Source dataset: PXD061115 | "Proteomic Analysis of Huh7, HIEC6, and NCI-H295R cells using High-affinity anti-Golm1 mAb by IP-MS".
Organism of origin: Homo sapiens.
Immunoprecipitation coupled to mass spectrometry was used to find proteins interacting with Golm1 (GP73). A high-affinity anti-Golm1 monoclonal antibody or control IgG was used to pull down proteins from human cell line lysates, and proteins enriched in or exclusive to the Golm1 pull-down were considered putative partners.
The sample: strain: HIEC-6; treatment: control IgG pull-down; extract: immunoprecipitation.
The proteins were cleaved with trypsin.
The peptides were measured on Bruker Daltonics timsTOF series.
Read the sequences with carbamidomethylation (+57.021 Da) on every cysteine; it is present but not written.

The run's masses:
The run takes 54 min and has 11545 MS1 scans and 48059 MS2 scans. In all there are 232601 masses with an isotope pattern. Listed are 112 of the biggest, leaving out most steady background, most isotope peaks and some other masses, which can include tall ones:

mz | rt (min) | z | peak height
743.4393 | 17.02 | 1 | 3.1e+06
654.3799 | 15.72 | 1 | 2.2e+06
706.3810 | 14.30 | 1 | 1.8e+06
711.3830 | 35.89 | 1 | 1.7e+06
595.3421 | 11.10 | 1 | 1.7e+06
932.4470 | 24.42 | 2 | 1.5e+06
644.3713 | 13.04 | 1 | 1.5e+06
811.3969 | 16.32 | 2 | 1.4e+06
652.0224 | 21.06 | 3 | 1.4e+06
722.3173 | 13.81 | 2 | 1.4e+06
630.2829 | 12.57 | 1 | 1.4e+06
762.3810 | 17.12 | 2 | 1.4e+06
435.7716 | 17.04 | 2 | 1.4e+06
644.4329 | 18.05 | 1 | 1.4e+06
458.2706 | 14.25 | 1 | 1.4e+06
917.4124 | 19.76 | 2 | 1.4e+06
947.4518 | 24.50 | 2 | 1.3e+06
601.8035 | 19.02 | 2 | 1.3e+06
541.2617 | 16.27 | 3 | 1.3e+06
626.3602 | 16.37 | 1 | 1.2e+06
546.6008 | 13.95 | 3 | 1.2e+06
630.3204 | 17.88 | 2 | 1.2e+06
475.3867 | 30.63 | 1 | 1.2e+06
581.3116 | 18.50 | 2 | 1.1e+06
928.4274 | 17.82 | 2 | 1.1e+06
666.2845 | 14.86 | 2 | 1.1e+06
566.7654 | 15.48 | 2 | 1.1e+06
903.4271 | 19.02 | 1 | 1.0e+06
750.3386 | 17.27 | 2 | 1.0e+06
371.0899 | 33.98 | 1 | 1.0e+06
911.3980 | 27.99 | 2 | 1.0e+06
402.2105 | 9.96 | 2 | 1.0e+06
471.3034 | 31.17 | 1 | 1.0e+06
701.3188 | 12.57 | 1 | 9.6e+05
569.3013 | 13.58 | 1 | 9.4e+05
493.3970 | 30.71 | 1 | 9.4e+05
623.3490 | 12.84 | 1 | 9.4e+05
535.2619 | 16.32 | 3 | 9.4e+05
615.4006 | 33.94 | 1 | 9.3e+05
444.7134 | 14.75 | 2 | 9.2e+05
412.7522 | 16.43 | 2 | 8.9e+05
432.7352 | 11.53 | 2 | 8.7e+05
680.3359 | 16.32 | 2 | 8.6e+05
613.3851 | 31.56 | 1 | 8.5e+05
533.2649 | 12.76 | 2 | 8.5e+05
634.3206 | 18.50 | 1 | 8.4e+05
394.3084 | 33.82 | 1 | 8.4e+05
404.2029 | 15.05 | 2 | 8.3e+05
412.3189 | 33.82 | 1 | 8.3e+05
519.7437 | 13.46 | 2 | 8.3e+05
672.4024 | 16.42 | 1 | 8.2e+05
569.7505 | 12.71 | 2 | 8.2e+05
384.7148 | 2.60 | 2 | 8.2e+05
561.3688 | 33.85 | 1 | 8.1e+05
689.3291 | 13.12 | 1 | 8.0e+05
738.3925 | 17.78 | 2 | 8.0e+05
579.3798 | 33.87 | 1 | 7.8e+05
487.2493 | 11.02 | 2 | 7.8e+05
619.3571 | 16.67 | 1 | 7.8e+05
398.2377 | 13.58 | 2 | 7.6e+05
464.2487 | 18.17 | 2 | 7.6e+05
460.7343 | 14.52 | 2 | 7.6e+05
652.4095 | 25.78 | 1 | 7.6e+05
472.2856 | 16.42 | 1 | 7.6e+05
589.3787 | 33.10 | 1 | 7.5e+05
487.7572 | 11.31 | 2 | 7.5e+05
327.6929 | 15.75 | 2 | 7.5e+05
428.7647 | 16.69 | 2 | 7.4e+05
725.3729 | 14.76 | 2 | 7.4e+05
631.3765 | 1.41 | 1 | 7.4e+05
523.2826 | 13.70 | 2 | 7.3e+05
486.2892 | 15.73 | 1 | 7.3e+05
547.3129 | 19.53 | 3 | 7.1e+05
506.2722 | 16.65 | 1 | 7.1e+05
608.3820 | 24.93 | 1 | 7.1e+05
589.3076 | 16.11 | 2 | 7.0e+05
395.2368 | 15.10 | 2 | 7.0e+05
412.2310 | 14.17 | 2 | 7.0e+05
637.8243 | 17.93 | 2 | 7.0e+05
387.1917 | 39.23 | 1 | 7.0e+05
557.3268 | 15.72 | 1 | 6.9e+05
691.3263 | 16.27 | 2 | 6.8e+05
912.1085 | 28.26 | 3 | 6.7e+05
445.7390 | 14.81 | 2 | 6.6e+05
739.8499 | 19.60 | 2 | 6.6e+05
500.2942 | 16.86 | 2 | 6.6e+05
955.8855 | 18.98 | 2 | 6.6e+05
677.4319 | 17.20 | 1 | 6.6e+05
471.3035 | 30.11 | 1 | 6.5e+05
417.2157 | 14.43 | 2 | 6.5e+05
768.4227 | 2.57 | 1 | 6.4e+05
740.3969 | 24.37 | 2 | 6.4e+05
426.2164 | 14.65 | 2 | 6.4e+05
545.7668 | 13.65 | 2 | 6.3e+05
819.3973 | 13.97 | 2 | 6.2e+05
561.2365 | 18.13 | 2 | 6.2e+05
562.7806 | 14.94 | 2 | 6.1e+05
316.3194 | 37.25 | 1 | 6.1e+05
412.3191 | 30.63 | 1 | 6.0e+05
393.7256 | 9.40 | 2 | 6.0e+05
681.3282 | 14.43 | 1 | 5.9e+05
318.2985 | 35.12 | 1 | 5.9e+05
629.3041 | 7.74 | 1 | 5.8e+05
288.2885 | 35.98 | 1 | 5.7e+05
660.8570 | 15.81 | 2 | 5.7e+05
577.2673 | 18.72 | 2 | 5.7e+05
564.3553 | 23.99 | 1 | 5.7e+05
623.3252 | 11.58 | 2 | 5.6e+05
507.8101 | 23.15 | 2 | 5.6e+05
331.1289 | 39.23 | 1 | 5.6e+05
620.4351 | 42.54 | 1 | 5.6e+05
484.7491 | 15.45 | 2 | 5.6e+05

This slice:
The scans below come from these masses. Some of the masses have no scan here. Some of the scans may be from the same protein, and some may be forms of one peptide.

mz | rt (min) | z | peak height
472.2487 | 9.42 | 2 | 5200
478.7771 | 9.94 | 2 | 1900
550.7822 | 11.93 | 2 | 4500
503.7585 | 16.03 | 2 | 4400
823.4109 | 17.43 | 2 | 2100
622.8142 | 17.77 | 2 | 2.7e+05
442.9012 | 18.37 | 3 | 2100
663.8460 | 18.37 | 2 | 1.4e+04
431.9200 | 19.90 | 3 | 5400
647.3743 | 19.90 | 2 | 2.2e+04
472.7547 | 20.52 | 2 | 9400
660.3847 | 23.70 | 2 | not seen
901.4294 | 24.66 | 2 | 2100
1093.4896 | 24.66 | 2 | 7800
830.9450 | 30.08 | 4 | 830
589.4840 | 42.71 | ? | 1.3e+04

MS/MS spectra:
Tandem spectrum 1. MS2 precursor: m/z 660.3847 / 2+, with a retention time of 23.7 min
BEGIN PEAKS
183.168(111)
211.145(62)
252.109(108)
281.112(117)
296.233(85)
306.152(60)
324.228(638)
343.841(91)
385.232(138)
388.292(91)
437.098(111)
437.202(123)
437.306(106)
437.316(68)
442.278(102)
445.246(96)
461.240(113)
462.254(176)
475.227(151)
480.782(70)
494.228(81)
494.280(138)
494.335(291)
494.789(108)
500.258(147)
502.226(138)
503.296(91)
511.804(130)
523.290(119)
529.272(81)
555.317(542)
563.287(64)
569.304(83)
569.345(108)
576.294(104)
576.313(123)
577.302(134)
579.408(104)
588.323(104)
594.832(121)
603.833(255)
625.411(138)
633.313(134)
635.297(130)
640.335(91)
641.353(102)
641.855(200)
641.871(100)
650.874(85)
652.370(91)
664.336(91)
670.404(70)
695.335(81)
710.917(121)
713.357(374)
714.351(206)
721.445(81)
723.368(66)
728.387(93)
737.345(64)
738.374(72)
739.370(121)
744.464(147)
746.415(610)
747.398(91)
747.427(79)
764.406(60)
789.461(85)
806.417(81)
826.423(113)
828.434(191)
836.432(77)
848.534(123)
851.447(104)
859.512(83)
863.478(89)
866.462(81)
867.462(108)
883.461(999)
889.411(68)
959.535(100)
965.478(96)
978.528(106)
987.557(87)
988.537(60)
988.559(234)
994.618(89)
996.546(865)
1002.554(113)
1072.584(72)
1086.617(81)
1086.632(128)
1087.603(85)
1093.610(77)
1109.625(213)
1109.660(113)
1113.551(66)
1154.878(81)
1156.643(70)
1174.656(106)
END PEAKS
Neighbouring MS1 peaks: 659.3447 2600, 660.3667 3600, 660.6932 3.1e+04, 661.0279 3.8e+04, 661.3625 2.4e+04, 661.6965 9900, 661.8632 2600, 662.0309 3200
Suggested sequence: (+26)-LAILGIHNEVSK (0.80)
Source protein: Alpha-actinin-1 (ACTN1, P12814), if the peptide is right
Fragment ions: b2 211.15; a3 296.23; b3 324.23; b4 437.32; y4 462.25; b9 2+ 494.28; b5 494.34; y10 2+ 555.32; y5 576.29; y6-H2O 695.34; y6 713.36; b7 744.46; y8 883.46; y9-H2O 978.53; b9 987.56; y9 996.55; b10 1086.63; y10 1109.63; b11-NH3 1156.64

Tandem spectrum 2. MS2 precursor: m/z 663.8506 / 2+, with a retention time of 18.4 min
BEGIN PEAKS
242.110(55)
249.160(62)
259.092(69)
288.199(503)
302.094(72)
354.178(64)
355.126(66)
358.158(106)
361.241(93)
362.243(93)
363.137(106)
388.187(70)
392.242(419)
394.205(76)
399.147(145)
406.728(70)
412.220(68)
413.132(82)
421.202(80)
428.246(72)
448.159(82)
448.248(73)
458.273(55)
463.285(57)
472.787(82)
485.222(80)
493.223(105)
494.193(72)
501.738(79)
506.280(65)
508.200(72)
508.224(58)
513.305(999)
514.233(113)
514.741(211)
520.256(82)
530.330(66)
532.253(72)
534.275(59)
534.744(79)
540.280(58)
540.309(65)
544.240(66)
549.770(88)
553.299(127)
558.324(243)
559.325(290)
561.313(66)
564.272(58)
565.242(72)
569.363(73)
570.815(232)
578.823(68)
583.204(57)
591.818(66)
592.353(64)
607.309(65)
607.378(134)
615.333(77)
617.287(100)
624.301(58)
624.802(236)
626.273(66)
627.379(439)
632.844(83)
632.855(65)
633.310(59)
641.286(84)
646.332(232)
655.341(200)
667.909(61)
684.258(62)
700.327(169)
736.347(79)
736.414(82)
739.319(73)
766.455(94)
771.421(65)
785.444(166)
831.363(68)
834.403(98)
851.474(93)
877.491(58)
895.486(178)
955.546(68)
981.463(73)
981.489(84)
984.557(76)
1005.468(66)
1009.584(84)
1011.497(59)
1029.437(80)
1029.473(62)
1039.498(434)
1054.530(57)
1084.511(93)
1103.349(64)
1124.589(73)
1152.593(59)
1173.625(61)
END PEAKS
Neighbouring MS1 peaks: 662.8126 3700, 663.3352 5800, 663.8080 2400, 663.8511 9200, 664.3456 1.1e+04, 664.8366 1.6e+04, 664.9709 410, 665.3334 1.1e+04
Suggested sequence: GEDLERPLELR (0.98)
Source protein: Desmoglein-4 (DSG4, Q86SJ6)
Fragment ions: y2 288.20; b3 302.09; internal-EDL 358.16; y6 2+ 392.24; y7-NH3 2+ 448.25; y8 2+ 513.31; b9 2+ 520.26; y4 530.33; y9 2+ 570.82; y5 627.38; precursor-NH3 2+ 655.34; b6 700.33; y6-NH3 766.46; y7-NH3 895.49; a9 1011.50; b9 1039.50; a10 1124.59; b10 1152.59

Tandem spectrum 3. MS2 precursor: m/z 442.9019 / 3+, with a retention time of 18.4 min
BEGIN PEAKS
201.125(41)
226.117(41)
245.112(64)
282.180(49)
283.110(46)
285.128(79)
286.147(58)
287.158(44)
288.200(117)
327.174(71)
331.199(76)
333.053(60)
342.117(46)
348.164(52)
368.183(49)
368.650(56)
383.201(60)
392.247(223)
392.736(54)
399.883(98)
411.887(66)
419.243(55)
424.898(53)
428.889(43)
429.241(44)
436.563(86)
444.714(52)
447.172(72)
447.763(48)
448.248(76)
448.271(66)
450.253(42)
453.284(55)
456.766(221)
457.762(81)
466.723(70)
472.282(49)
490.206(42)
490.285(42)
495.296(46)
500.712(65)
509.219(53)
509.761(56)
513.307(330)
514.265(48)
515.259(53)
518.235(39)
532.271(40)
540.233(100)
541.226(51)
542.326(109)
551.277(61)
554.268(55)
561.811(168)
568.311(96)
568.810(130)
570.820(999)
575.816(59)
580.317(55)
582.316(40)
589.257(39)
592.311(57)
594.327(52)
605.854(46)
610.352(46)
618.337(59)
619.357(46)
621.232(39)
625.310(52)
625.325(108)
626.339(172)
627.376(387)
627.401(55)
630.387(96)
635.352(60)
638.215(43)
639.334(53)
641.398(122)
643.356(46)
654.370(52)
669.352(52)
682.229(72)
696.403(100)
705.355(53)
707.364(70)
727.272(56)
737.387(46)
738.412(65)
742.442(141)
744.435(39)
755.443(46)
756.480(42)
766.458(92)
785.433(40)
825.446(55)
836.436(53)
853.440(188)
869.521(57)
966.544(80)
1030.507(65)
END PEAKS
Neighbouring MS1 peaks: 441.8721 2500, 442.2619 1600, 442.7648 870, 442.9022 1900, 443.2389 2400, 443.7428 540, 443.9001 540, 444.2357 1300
The same neutral mass as scan 2, in a different charge state and at about the same time. Recurring here: scan 2's y2, y5, y6 2+, y8 2+ and y9 2+.
Suggested sequence: GEDLERPLELR (0.99)
Source protein: Desmoglein-4 (DSG4, Q86SJ6)
Fragment ions: y2 288.20; internal-ERP 383.20; y6 2+ 392.25; y7-H2O 2+ 447.76; y7-NH3 2+ 448.25; y7 2+ 456.77; y8 2+ 513.31; y9-H2O 2+ 561.81; y9 2+ 570.82; y5-NH3 610.35; y10-H2O 2+ 626.34; y5 627.38; y10 2+ 635.35; y6-NH3 766.46

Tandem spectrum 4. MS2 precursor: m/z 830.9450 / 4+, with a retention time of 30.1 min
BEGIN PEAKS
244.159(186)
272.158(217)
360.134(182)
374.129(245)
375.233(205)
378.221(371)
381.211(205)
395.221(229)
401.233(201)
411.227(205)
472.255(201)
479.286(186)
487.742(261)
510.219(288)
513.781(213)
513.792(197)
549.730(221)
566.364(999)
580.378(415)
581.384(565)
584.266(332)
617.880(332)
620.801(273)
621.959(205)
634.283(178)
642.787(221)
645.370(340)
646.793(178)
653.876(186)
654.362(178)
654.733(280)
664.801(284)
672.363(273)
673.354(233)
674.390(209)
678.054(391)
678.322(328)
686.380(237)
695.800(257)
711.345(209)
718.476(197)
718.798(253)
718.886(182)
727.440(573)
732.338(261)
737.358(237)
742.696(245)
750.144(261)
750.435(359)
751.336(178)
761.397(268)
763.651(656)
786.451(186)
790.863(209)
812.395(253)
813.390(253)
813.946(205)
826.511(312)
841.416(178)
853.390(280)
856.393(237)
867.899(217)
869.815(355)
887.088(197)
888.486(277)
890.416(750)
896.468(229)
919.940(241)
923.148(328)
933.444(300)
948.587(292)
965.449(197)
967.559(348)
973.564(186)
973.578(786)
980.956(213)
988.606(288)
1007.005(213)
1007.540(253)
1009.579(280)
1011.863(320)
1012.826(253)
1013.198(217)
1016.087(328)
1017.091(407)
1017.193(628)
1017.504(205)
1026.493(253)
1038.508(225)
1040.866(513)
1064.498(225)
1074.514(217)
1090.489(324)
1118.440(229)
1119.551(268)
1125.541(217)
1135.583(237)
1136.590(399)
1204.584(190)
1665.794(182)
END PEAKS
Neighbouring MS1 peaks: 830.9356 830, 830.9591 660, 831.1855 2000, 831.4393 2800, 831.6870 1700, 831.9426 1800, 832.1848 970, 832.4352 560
Suggested sequence: TVAPSTCSKPTCPPPE(me)LLGGPSVFIFPPKPK (0.30)
Fragment ions: b3 272.16; y5 566.36; y18 3+ 645.37; y7 826.51; y18 2+ 967.56; y8 973.58; y19 2+ 1016.09; y28 3+ 1017.19; y29 3+ 1040.87

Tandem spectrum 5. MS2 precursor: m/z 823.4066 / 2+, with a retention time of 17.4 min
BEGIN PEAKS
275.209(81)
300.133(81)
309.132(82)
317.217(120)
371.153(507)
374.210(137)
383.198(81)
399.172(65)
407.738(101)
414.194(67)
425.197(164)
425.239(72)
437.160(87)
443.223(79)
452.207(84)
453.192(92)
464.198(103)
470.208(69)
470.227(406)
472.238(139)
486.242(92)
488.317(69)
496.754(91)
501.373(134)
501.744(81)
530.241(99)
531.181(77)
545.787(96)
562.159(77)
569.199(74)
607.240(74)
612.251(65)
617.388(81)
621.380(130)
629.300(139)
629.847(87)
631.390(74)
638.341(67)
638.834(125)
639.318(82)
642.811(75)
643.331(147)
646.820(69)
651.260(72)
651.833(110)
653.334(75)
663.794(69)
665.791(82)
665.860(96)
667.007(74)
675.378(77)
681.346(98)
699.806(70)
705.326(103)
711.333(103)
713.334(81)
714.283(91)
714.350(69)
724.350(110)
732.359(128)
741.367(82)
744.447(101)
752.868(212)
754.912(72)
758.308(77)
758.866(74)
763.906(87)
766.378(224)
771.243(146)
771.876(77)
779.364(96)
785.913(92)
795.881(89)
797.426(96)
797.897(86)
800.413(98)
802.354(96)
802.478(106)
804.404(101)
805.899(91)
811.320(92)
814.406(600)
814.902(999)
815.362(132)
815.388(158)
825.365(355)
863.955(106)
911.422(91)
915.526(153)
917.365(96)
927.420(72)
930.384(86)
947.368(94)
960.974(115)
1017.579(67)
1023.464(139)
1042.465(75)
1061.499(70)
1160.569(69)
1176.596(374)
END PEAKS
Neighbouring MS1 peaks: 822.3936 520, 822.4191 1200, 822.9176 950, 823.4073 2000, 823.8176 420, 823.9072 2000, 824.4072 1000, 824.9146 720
Suggested sequence: (ac)-VNDVCTNGQDLIKK (0.90)
Source protein: Spectrin alpha chain, non-erythrocytic 1 (SPTAN1, Q13813)
Fragment ions: y2 275.21; b3 371.15; internal-GQDL 414.19; b4-H2O 452.21; b4-NH3 453.19; b4 470.23; y4 501.37; b5-H2O 612.25; y11 2+ 638.34; b6-NH3 714.28; b13-H2O 2+ 741.37; y6 744.45; y13 2+ 752.87; precursor-H2O 2+ 814.41; precursor-NH3 2+ 814.90; y8 915.53; y10 1176.60

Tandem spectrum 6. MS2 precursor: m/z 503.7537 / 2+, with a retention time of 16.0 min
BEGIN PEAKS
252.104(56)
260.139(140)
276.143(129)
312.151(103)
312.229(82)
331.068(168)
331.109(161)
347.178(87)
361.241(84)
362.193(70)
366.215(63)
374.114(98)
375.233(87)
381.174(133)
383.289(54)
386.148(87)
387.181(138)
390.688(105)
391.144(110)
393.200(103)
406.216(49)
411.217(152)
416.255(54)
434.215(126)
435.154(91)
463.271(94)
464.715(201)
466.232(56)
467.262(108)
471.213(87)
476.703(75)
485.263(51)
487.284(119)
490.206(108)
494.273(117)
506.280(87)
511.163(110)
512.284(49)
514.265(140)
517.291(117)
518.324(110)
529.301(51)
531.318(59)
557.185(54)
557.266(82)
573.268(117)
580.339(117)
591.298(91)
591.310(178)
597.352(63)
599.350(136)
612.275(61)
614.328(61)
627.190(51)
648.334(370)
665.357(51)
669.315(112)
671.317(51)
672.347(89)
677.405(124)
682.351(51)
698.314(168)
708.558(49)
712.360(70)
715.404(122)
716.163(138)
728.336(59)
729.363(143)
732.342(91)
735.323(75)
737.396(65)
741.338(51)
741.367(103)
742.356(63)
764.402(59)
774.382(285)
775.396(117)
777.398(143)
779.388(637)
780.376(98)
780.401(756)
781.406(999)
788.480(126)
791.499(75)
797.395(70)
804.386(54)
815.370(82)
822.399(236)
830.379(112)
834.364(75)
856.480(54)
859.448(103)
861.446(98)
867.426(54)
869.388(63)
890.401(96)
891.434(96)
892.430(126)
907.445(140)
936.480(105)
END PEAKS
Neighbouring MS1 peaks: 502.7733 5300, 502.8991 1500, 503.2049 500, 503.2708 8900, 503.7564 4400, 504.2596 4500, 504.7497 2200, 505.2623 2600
Suggested sequence: VQMMLQEK (0.90)
Source protein: Nesprin-2 (SYNE2, Q8WXH0)
Fragment ions: y3-NH3 387.18; b4 490.21; y4 517.29; y5 648.33; y6 779.39; y7-NH3 890.40; y7 907.45

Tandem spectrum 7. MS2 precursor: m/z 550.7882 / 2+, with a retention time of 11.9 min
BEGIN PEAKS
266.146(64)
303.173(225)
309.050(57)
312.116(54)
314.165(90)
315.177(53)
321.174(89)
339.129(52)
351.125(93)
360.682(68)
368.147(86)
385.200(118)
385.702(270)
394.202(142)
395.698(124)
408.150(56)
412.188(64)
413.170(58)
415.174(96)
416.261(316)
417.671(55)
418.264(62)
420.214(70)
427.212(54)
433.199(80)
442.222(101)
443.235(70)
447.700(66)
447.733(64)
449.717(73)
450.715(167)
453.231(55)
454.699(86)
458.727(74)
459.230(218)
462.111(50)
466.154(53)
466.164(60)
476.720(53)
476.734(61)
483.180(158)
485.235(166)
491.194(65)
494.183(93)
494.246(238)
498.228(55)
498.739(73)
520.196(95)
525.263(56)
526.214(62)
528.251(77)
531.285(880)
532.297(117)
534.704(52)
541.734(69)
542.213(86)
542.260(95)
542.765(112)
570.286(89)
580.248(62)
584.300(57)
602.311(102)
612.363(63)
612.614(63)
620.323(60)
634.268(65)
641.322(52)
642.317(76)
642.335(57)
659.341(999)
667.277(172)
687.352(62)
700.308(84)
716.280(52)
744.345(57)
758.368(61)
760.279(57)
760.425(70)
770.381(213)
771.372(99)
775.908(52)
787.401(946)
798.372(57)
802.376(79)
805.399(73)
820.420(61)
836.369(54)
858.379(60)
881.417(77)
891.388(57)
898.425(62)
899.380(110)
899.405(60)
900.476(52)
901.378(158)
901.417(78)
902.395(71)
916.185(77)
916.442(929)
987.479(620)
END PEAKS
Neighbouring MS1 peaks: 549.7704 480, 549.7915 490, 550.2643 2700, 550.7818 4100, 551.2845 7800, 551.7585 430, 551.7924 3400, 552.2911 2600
Suggested sequence: LAEQQDLQR (0.99)
Source protein: Nesprin-2 (SYNE2, Q8WXH0)
Fragment ions: y4 2+ 266.15; y2 303.17; b3 314.17; y5-H2O 2+ 321.17; y6-H2O 2+ 385.20; y6 2+ 394.20; y3 416.26; b4 442.22; y7-H2O 2+ 449.72; y7 2+ 458.73; y8-H2O 2+ 485.24; y8 2+ 494.25; y4 531.29; b5 570.29; y5-NH3 642.32; y5 659.34; y6-NH3 770.38; y6 787.40; y7-H2O 898.43; y7-NH3 899.41; y7 916.44; y8 987.48

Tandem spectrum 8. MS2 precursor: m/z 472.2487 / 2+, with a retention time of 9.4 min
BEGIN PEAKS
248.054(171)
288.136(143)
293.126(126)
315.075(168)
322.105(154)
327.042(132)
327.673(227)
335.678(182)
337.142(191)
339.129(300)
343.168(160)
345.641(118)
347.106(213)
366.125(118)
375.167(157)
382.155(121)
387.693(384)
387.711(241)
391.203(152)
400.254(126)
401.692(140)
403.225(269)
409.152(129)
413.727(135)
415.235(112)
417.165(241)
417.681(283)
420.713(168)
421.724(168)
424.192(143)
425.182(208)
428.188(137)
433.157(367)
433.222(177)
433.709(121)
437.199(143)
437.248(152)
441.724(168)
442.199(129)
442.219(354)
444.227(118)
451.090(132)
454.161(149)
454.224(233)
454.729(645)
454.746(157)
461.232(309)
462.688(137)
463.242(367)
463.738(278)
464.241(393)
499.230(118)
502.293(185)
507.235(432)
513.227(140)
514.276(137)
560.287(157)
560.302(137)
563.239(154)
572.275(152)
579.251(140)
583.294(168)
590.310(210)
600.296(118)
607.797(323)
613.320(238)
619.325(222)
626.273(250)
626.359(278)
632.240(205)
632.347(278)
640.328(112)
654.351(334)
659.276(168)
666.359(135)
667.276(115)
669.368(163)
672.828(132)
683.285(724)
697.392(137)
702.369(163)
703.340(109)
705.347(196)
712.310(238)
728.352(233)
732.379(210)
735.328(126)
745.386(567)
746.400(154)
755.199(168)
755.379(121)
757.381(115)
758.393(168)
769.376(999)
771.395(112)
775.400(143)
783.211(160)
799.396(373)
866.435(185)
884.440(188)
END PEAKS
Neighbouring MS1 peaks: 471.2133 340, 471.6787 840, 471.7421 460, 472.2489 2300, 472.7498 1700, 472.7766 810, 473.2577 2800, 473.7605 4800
Suggested sequence: (ac)-RNEVLDR (0.85)
Source protein: Spectrin alpha chain, non-erythrocytic 1 (SPTAN1, Q13813)
Fragment ions: y3 403.23; b3-H2O 424.19; b3 442.20; precursor-H2O 2+ 463.24; precursor-NH3 2+ 463.74; y4 502.29; y5-H2O 613.32; a5 626.36; b5 654.35; y6-NH3 728.35; b6 769.38

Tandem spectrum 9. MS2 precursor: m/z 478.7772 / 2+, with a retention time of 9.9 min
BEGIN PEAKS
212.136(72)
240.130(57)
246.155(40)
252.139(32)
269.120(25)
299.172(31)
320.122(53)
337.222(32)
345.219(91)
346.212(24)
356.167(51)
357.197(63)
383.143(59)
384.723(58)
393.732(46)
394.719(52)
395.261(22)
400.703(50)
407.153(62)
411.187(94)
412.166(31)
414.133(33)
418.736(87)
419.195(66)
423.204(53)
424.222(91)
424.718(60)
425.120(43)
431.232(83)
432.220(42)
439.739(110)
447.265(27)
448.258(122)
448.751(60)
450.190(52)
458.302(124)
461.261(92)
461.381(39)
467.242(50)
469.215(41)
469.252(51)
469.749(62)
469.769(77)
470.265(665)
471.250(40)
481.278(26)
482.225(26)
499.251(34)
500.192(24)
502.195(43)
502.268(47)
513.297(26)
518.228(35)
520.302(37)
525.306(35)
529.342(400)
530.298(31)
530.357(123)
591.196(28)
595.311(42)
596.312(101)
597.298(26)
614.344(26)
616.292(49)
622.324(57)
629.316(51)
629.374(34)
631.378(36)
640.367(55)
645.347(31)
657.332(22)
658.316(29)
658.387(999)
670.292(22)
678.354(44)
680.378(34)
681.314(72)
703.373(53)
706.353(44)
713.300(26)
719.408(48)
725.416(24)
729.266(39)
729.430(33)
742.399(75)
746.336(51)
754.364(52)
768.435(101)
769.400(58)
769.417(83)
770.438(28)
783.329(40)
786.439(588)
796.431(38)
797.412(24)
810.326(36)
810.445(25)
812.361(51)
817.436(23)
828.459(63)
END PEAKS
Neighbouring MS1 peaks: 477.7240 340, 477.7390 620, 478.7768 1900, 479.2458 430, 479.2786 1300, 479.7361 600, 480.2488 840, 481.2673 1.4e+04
Suggested sequence: (ac)-KQEALVAR (0.65); or K(ac)QEALVAR (0.25)
Source protein: Spectrin alpha chain, non-erythrocytic 1 (SPTAN1, Q13813)
Fragment ions (first sequence): y2 246.16; b2 299.17; y3 345.22; y7-H2O 2+ 384.72; y7 2+ 393.73; b3-NH3 411.19; y4 458.30; precursor-H2O 2+ 469.77; precursor-NH3 2+ 470.27; b4-NH3 482.23; b4 499.25; y5 529.34; b5-NH3 595.31; y6-H2O 640.37; y6 658.39; y7-H2O 768.44; y7-NH3 769.42; y7 786.44

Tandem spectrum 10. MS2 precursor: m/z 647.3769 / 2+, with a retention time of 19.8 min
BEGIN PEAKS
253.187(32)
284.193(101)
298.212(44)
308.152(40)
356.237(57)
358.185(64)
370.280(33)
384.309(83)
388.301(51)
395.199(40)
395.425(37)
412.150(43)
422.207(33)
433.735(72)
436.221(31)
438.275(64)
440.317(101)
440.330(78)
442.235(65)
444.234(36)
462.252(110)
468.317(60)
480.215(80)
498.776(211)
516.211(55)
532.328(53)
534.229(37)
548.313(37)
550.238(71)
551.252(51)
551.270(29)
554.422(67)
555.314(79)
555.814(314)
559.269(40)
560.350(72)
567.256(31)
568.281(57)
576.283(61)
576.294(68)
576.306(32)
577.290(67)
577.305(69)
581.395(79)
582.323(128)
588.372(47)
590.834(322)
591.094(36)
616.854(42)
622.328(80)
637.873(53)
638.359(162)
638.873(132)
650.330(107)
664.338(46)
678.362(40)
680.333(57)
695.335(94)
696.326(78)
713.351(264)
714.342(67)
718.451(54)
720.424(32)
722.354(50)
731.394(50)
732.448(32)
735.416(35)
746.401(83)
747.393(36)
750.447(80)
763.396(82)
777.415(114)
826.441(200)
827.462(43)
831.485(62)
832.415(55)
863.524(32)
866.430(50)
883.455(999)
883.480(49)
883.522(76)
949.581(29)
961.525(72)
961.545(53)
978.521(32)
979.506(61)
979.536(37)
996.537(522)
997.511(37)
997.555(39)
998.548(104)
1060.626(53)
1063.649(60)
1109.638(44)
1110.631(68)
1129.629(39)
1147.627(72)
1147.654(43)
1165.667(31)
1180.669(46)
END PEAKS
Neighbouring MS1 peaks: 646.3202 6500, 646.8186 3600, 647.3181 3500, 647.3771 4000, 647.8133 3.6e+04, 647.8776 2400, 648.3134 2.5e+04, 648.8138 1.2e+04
Suggested sequence: LAILGIHNEVSK (0.99)
Source protein: Alpha-actinin-1 (ACTN1, P12814)
Fragment ions: internal-ILG 284.19; b3 298.21; y8 2+ 442.24; y4 462.25; b5 468.32; y9 2+ 498.78; y10 2+ 555.31; y5-NH3 559.27; y5 576.29; b6 581.40; y11-NH3 2+ 582.32; y11 2+ 590.83; precursor-NH3 2+ 638.87; y6-H2O 695.34; y6-NH3 696.33; y6 713.35; b7 718.45; y7 826.44; y8-NH3 866.43; y8 883.46; b9 961.55; y9-H2O 978.52; y9-NH3 979.51; y9 996.54; b10 1060.63; y10 1109.64; b11-H2O 1129.63; b11 1147.65; y11 1180.67

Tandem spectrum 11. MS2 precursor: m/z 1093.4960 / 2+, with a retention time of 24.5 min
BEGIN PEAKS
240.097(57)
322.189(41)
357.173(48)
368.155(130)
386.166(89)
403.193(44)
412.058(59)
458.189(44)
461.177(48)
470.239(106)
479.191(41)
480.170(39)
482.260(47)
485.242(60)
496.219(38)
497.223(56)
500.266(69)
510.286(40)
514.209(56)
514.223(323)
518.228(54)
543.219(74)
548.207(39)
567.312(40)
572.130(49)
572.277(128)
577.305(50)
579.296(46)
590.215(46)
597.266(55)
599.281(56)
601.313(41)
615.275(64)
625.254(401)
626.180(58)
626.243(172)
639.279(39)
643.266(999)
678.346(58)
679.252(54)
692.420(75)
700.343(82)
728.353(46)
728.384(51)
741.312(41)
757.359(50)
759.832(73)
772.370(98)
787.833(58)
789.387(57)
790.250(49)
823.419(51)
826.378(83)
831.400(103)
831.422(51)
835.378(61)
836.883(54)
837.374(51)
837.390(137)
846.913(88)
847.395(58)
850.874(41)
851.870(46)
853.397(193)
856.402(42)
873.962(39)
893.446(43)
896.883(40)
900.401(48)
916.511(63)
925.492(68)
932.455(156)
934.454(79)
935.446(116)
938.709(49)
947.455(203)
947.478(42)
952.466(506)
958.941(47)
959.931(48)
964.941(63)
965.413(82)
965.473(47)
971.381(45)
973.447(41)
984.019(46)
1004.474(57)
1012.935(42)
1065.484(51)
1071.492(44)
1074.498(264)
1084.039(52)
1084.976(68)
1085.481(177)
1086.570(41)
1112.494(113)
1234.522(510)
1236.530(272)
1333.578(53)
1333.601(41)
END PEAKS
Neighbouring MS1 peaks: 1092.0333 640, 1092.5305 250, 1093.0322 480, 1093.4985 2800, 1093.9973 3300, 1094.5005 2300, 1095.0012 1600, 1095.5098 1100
Suggested sequence: (ac)-SQQQEPLVCPNYQSYFR (0.80)
Fragment ions: b2-H2O 240.10; y2 322.19; b3-H2O 368.16; b3 386.17; internal-PLVC 470.24; y3 485.24; b4-H2O 496.22; b4 514.22; y4 572.28; b5-H2O 625.25; b5-NH3 626.24; b5 643.27; y5 700.34; y12 2+ 772.37; b7-H2O 835.38; y13 2+ 836.88; b7 853.40; b8-H2O 934.45; b8-NH3 935.45; b8 952.47; y15 2+ 964.94; y8 1074.50; precursor-NH3 2+ 1084.98; b9 1112.49; y9 1234.52; y10 1333.60

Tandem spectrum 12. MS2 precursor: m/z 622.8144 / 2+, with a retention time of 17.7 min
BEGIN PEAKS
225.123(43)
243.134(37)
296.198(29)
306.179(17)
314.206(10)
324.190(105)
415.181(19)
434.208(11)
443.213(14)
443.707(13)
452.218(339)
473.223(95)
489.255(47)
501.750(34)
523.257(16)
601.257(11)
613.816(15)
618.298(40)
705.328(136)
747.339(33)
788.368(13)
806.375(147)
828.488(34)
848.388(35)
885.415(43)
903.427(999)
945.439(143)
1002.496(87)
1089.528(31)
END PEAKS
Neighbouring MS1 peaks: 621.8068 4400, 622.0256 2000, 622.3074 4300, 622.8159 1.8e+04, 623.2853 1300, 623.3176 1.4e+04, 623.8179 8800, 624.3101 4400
Suggested sequence: (ac)-LSVPTSEWQR (0.85)
Fragment ions: b2-H2O 225.12; b2 243.13; a3 314.21; b3-H2O 324.19; internal-PTSE 415.18; y7-H2O 2+ 443.21; y7-NH3 2+ 443.71; y7 2+ 452.22; y3 489.26; y8 2+ 501.75; internal-PTSEW 601.26; y4 618.30; y5 705.33; y6-H2O 788.37; y6 806.38; y7-H2O 885.42; y7 903.43; y8 1002.50; y9 1089.53

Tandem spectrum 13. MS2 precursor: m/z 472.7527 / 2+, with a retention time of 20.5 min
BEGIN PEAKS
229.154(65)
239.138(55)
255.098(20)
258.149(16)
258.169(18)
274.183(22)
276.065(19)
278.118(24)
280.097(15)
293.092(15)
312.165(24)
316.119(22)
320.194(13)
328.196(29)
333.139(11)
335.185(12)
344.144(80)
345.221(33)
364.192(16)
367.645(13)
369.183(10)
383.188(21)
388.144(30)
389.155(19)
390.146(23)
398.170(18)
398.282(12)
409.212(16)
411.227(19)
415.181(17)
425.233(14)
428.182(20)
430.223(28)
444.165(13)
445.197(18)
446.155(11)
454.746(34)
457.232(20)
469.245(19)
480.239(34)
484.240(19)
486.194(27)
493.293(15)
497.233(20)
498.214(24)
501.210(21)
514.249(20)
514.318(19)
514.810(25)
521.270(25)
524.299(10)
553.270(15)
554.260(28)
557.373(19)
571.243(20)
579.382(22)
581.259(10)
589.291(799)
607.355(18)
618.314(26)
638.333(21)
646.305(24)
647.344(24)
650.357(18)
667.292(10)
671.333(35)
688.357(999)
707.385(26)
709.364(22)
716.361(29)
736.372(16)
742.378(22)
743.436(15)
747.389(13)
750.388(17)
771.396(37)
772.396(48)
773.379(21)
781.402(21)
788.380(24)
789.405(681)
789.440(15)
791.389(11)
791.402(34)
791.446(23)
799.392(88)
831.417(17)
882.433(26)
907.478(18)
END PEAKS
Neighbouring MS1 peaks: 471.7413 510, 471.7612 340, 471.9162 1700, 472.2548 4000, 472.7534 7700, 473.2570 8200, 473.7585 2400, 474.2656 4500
Suggested sequence: (ac)-LDESLAVR (0.65)
Source protein: Isoform 4 of FRAS1-related extracellular matrix protein 1 (FREM1, Q5H8C1-4), if the peptide is right
Fragment ions: y2 274.18; y3-NH3 328.20; y3 345.22; b6 671.33; y7-H2O 771.40; y7-NH3 772.40; y7 789.41

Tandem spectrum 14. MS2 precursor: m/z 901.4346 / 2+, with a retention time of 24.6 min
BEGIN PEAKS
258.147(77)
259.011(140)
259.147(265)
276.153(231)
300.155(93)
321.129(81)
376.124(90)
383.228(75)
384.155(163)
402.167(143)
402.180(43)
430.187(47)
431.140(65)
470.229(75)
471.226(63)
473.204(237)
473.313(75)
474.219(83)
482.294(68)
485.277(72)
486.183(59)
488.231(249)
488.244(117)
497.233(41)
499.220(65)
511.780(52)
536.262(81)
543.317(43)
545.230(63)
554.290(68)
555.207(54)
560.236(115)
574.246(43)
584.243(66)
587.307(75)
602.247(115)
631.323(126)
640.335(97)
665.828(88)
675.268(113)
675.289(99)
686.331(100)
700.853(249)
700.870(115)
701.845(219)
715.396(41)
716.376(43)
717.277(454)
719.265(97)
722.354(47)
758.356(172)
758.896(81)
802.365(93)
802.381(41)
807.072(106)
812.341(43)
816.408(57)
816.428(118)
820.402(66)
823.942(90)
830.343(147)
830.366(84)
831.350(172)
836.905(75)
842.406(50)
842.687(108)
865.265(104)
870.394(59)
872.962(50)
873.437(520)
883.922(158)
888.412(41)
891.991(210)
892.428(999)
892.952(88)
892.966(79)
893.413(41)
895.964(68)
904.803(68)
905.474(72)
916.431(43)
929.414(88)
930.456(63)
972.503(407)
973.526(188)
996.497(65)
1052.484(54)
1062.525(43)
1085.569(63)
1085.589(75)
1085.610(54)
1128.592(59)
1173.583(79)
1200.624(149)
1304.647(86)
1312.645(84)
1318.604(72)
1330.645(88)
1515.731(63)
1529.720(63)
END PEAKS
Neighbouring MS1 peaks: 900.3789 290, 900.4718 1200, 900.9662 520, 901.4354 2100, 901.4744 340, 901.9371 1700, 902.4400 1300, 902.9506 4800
Suggested sequence: (+26)-M(ox)LDAEDIVGTARPDEK (0.85)
Source protein: Alpha-actinin-1 (ACTN1, P12814)
Fragment ions: y2-H2O 258.15; a2 259.15; y2 276.15; internal-LDA 300.16; b3-H2O 384.16; b3 402.17; internal-DAED 431.14; y4-H2O 470.23; b4 473.20; y4 488.23; b5-H2O 584.24; b5 602.25; y13 2+ 700.85; b6 717.28; y14 2+ 758.36; a7 802.37; b7-H2O 812.34; y7 816.43; b7 830.37; y8 873.44; precursor-H2O 2+ 892.43; b8 929.41; y9 972.50; y10 1085.59; y11 1200.62; y12-NH3 1312.65; y14 1515.73

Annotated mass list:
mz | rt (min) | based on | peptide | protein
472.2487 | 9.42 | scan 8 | (ac)-RNEVLDR | SPTAN1
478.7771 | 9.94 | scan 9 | (ac)-KQEALVAR (site uncertain) | SPTAN1
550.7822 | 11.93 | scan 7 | LAEQQDLQR | SYNE2
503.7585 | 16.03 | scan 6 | VQMMLQEK | SYNE2
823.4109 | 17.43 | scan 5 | (ac)-VNDVCTNGQDLIKK | SPTAN1
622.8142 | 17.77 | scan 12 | (ac)-LSVPTSEWQR | -
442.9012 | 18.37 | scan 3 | GEDLERPLELR | DSG4
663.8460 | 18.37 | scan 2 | GEDLERPLELR | DSG4
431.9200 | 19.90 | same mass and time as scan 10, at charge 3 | LAILGIHNEVSK | ACTN1
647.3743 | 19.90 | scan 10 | LAILGIHNEVSK | ACTN1
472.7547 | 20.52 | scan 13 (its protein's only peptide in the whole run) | (ac)-LDESLAVR (uncertain) | FREM1, if the peptide is right (rests on one peptide)
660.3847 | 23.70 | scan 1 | (+26)-LAILGIHNEVSK (uncertain) | ACTN1, if the peptide is right
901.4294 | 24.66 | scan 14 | (+26)-M(ox)LDAEDIVGTARPDEK | ACTN1
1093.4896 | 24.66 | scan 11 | (ac)-SQQQEPLVCPNYQSYFR (uncertain) | -
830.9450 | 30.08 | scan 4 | TVAPSTCSKPTCPPPE(me)LLGGPSVFIFPPKPK (only a guess) | -
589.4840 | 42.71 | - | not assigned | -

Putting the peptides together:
- Scans 5, 8 and 9: 3 peptides of Spectrin alpha chain, non-erythrocytic 1 (SPTAN1, Q13813). These scans cover residues 758-765, 1526-1532 and 1926-1939 of its 2472 residues.
- Scans 6 and 7: 2 peptides of Nesprin-2 (SYNE2, Q8WXH0). These scans cover residues 4329-4336 and 6063-6071 of its 6885 residues.
- Scans 10 and 14: 2 peptides of Alpha-actinin-1 (ACTN1, P12814). These scans cover residues 221-236 and 566-577 of its 892 residues. Scan 1 may belong here too.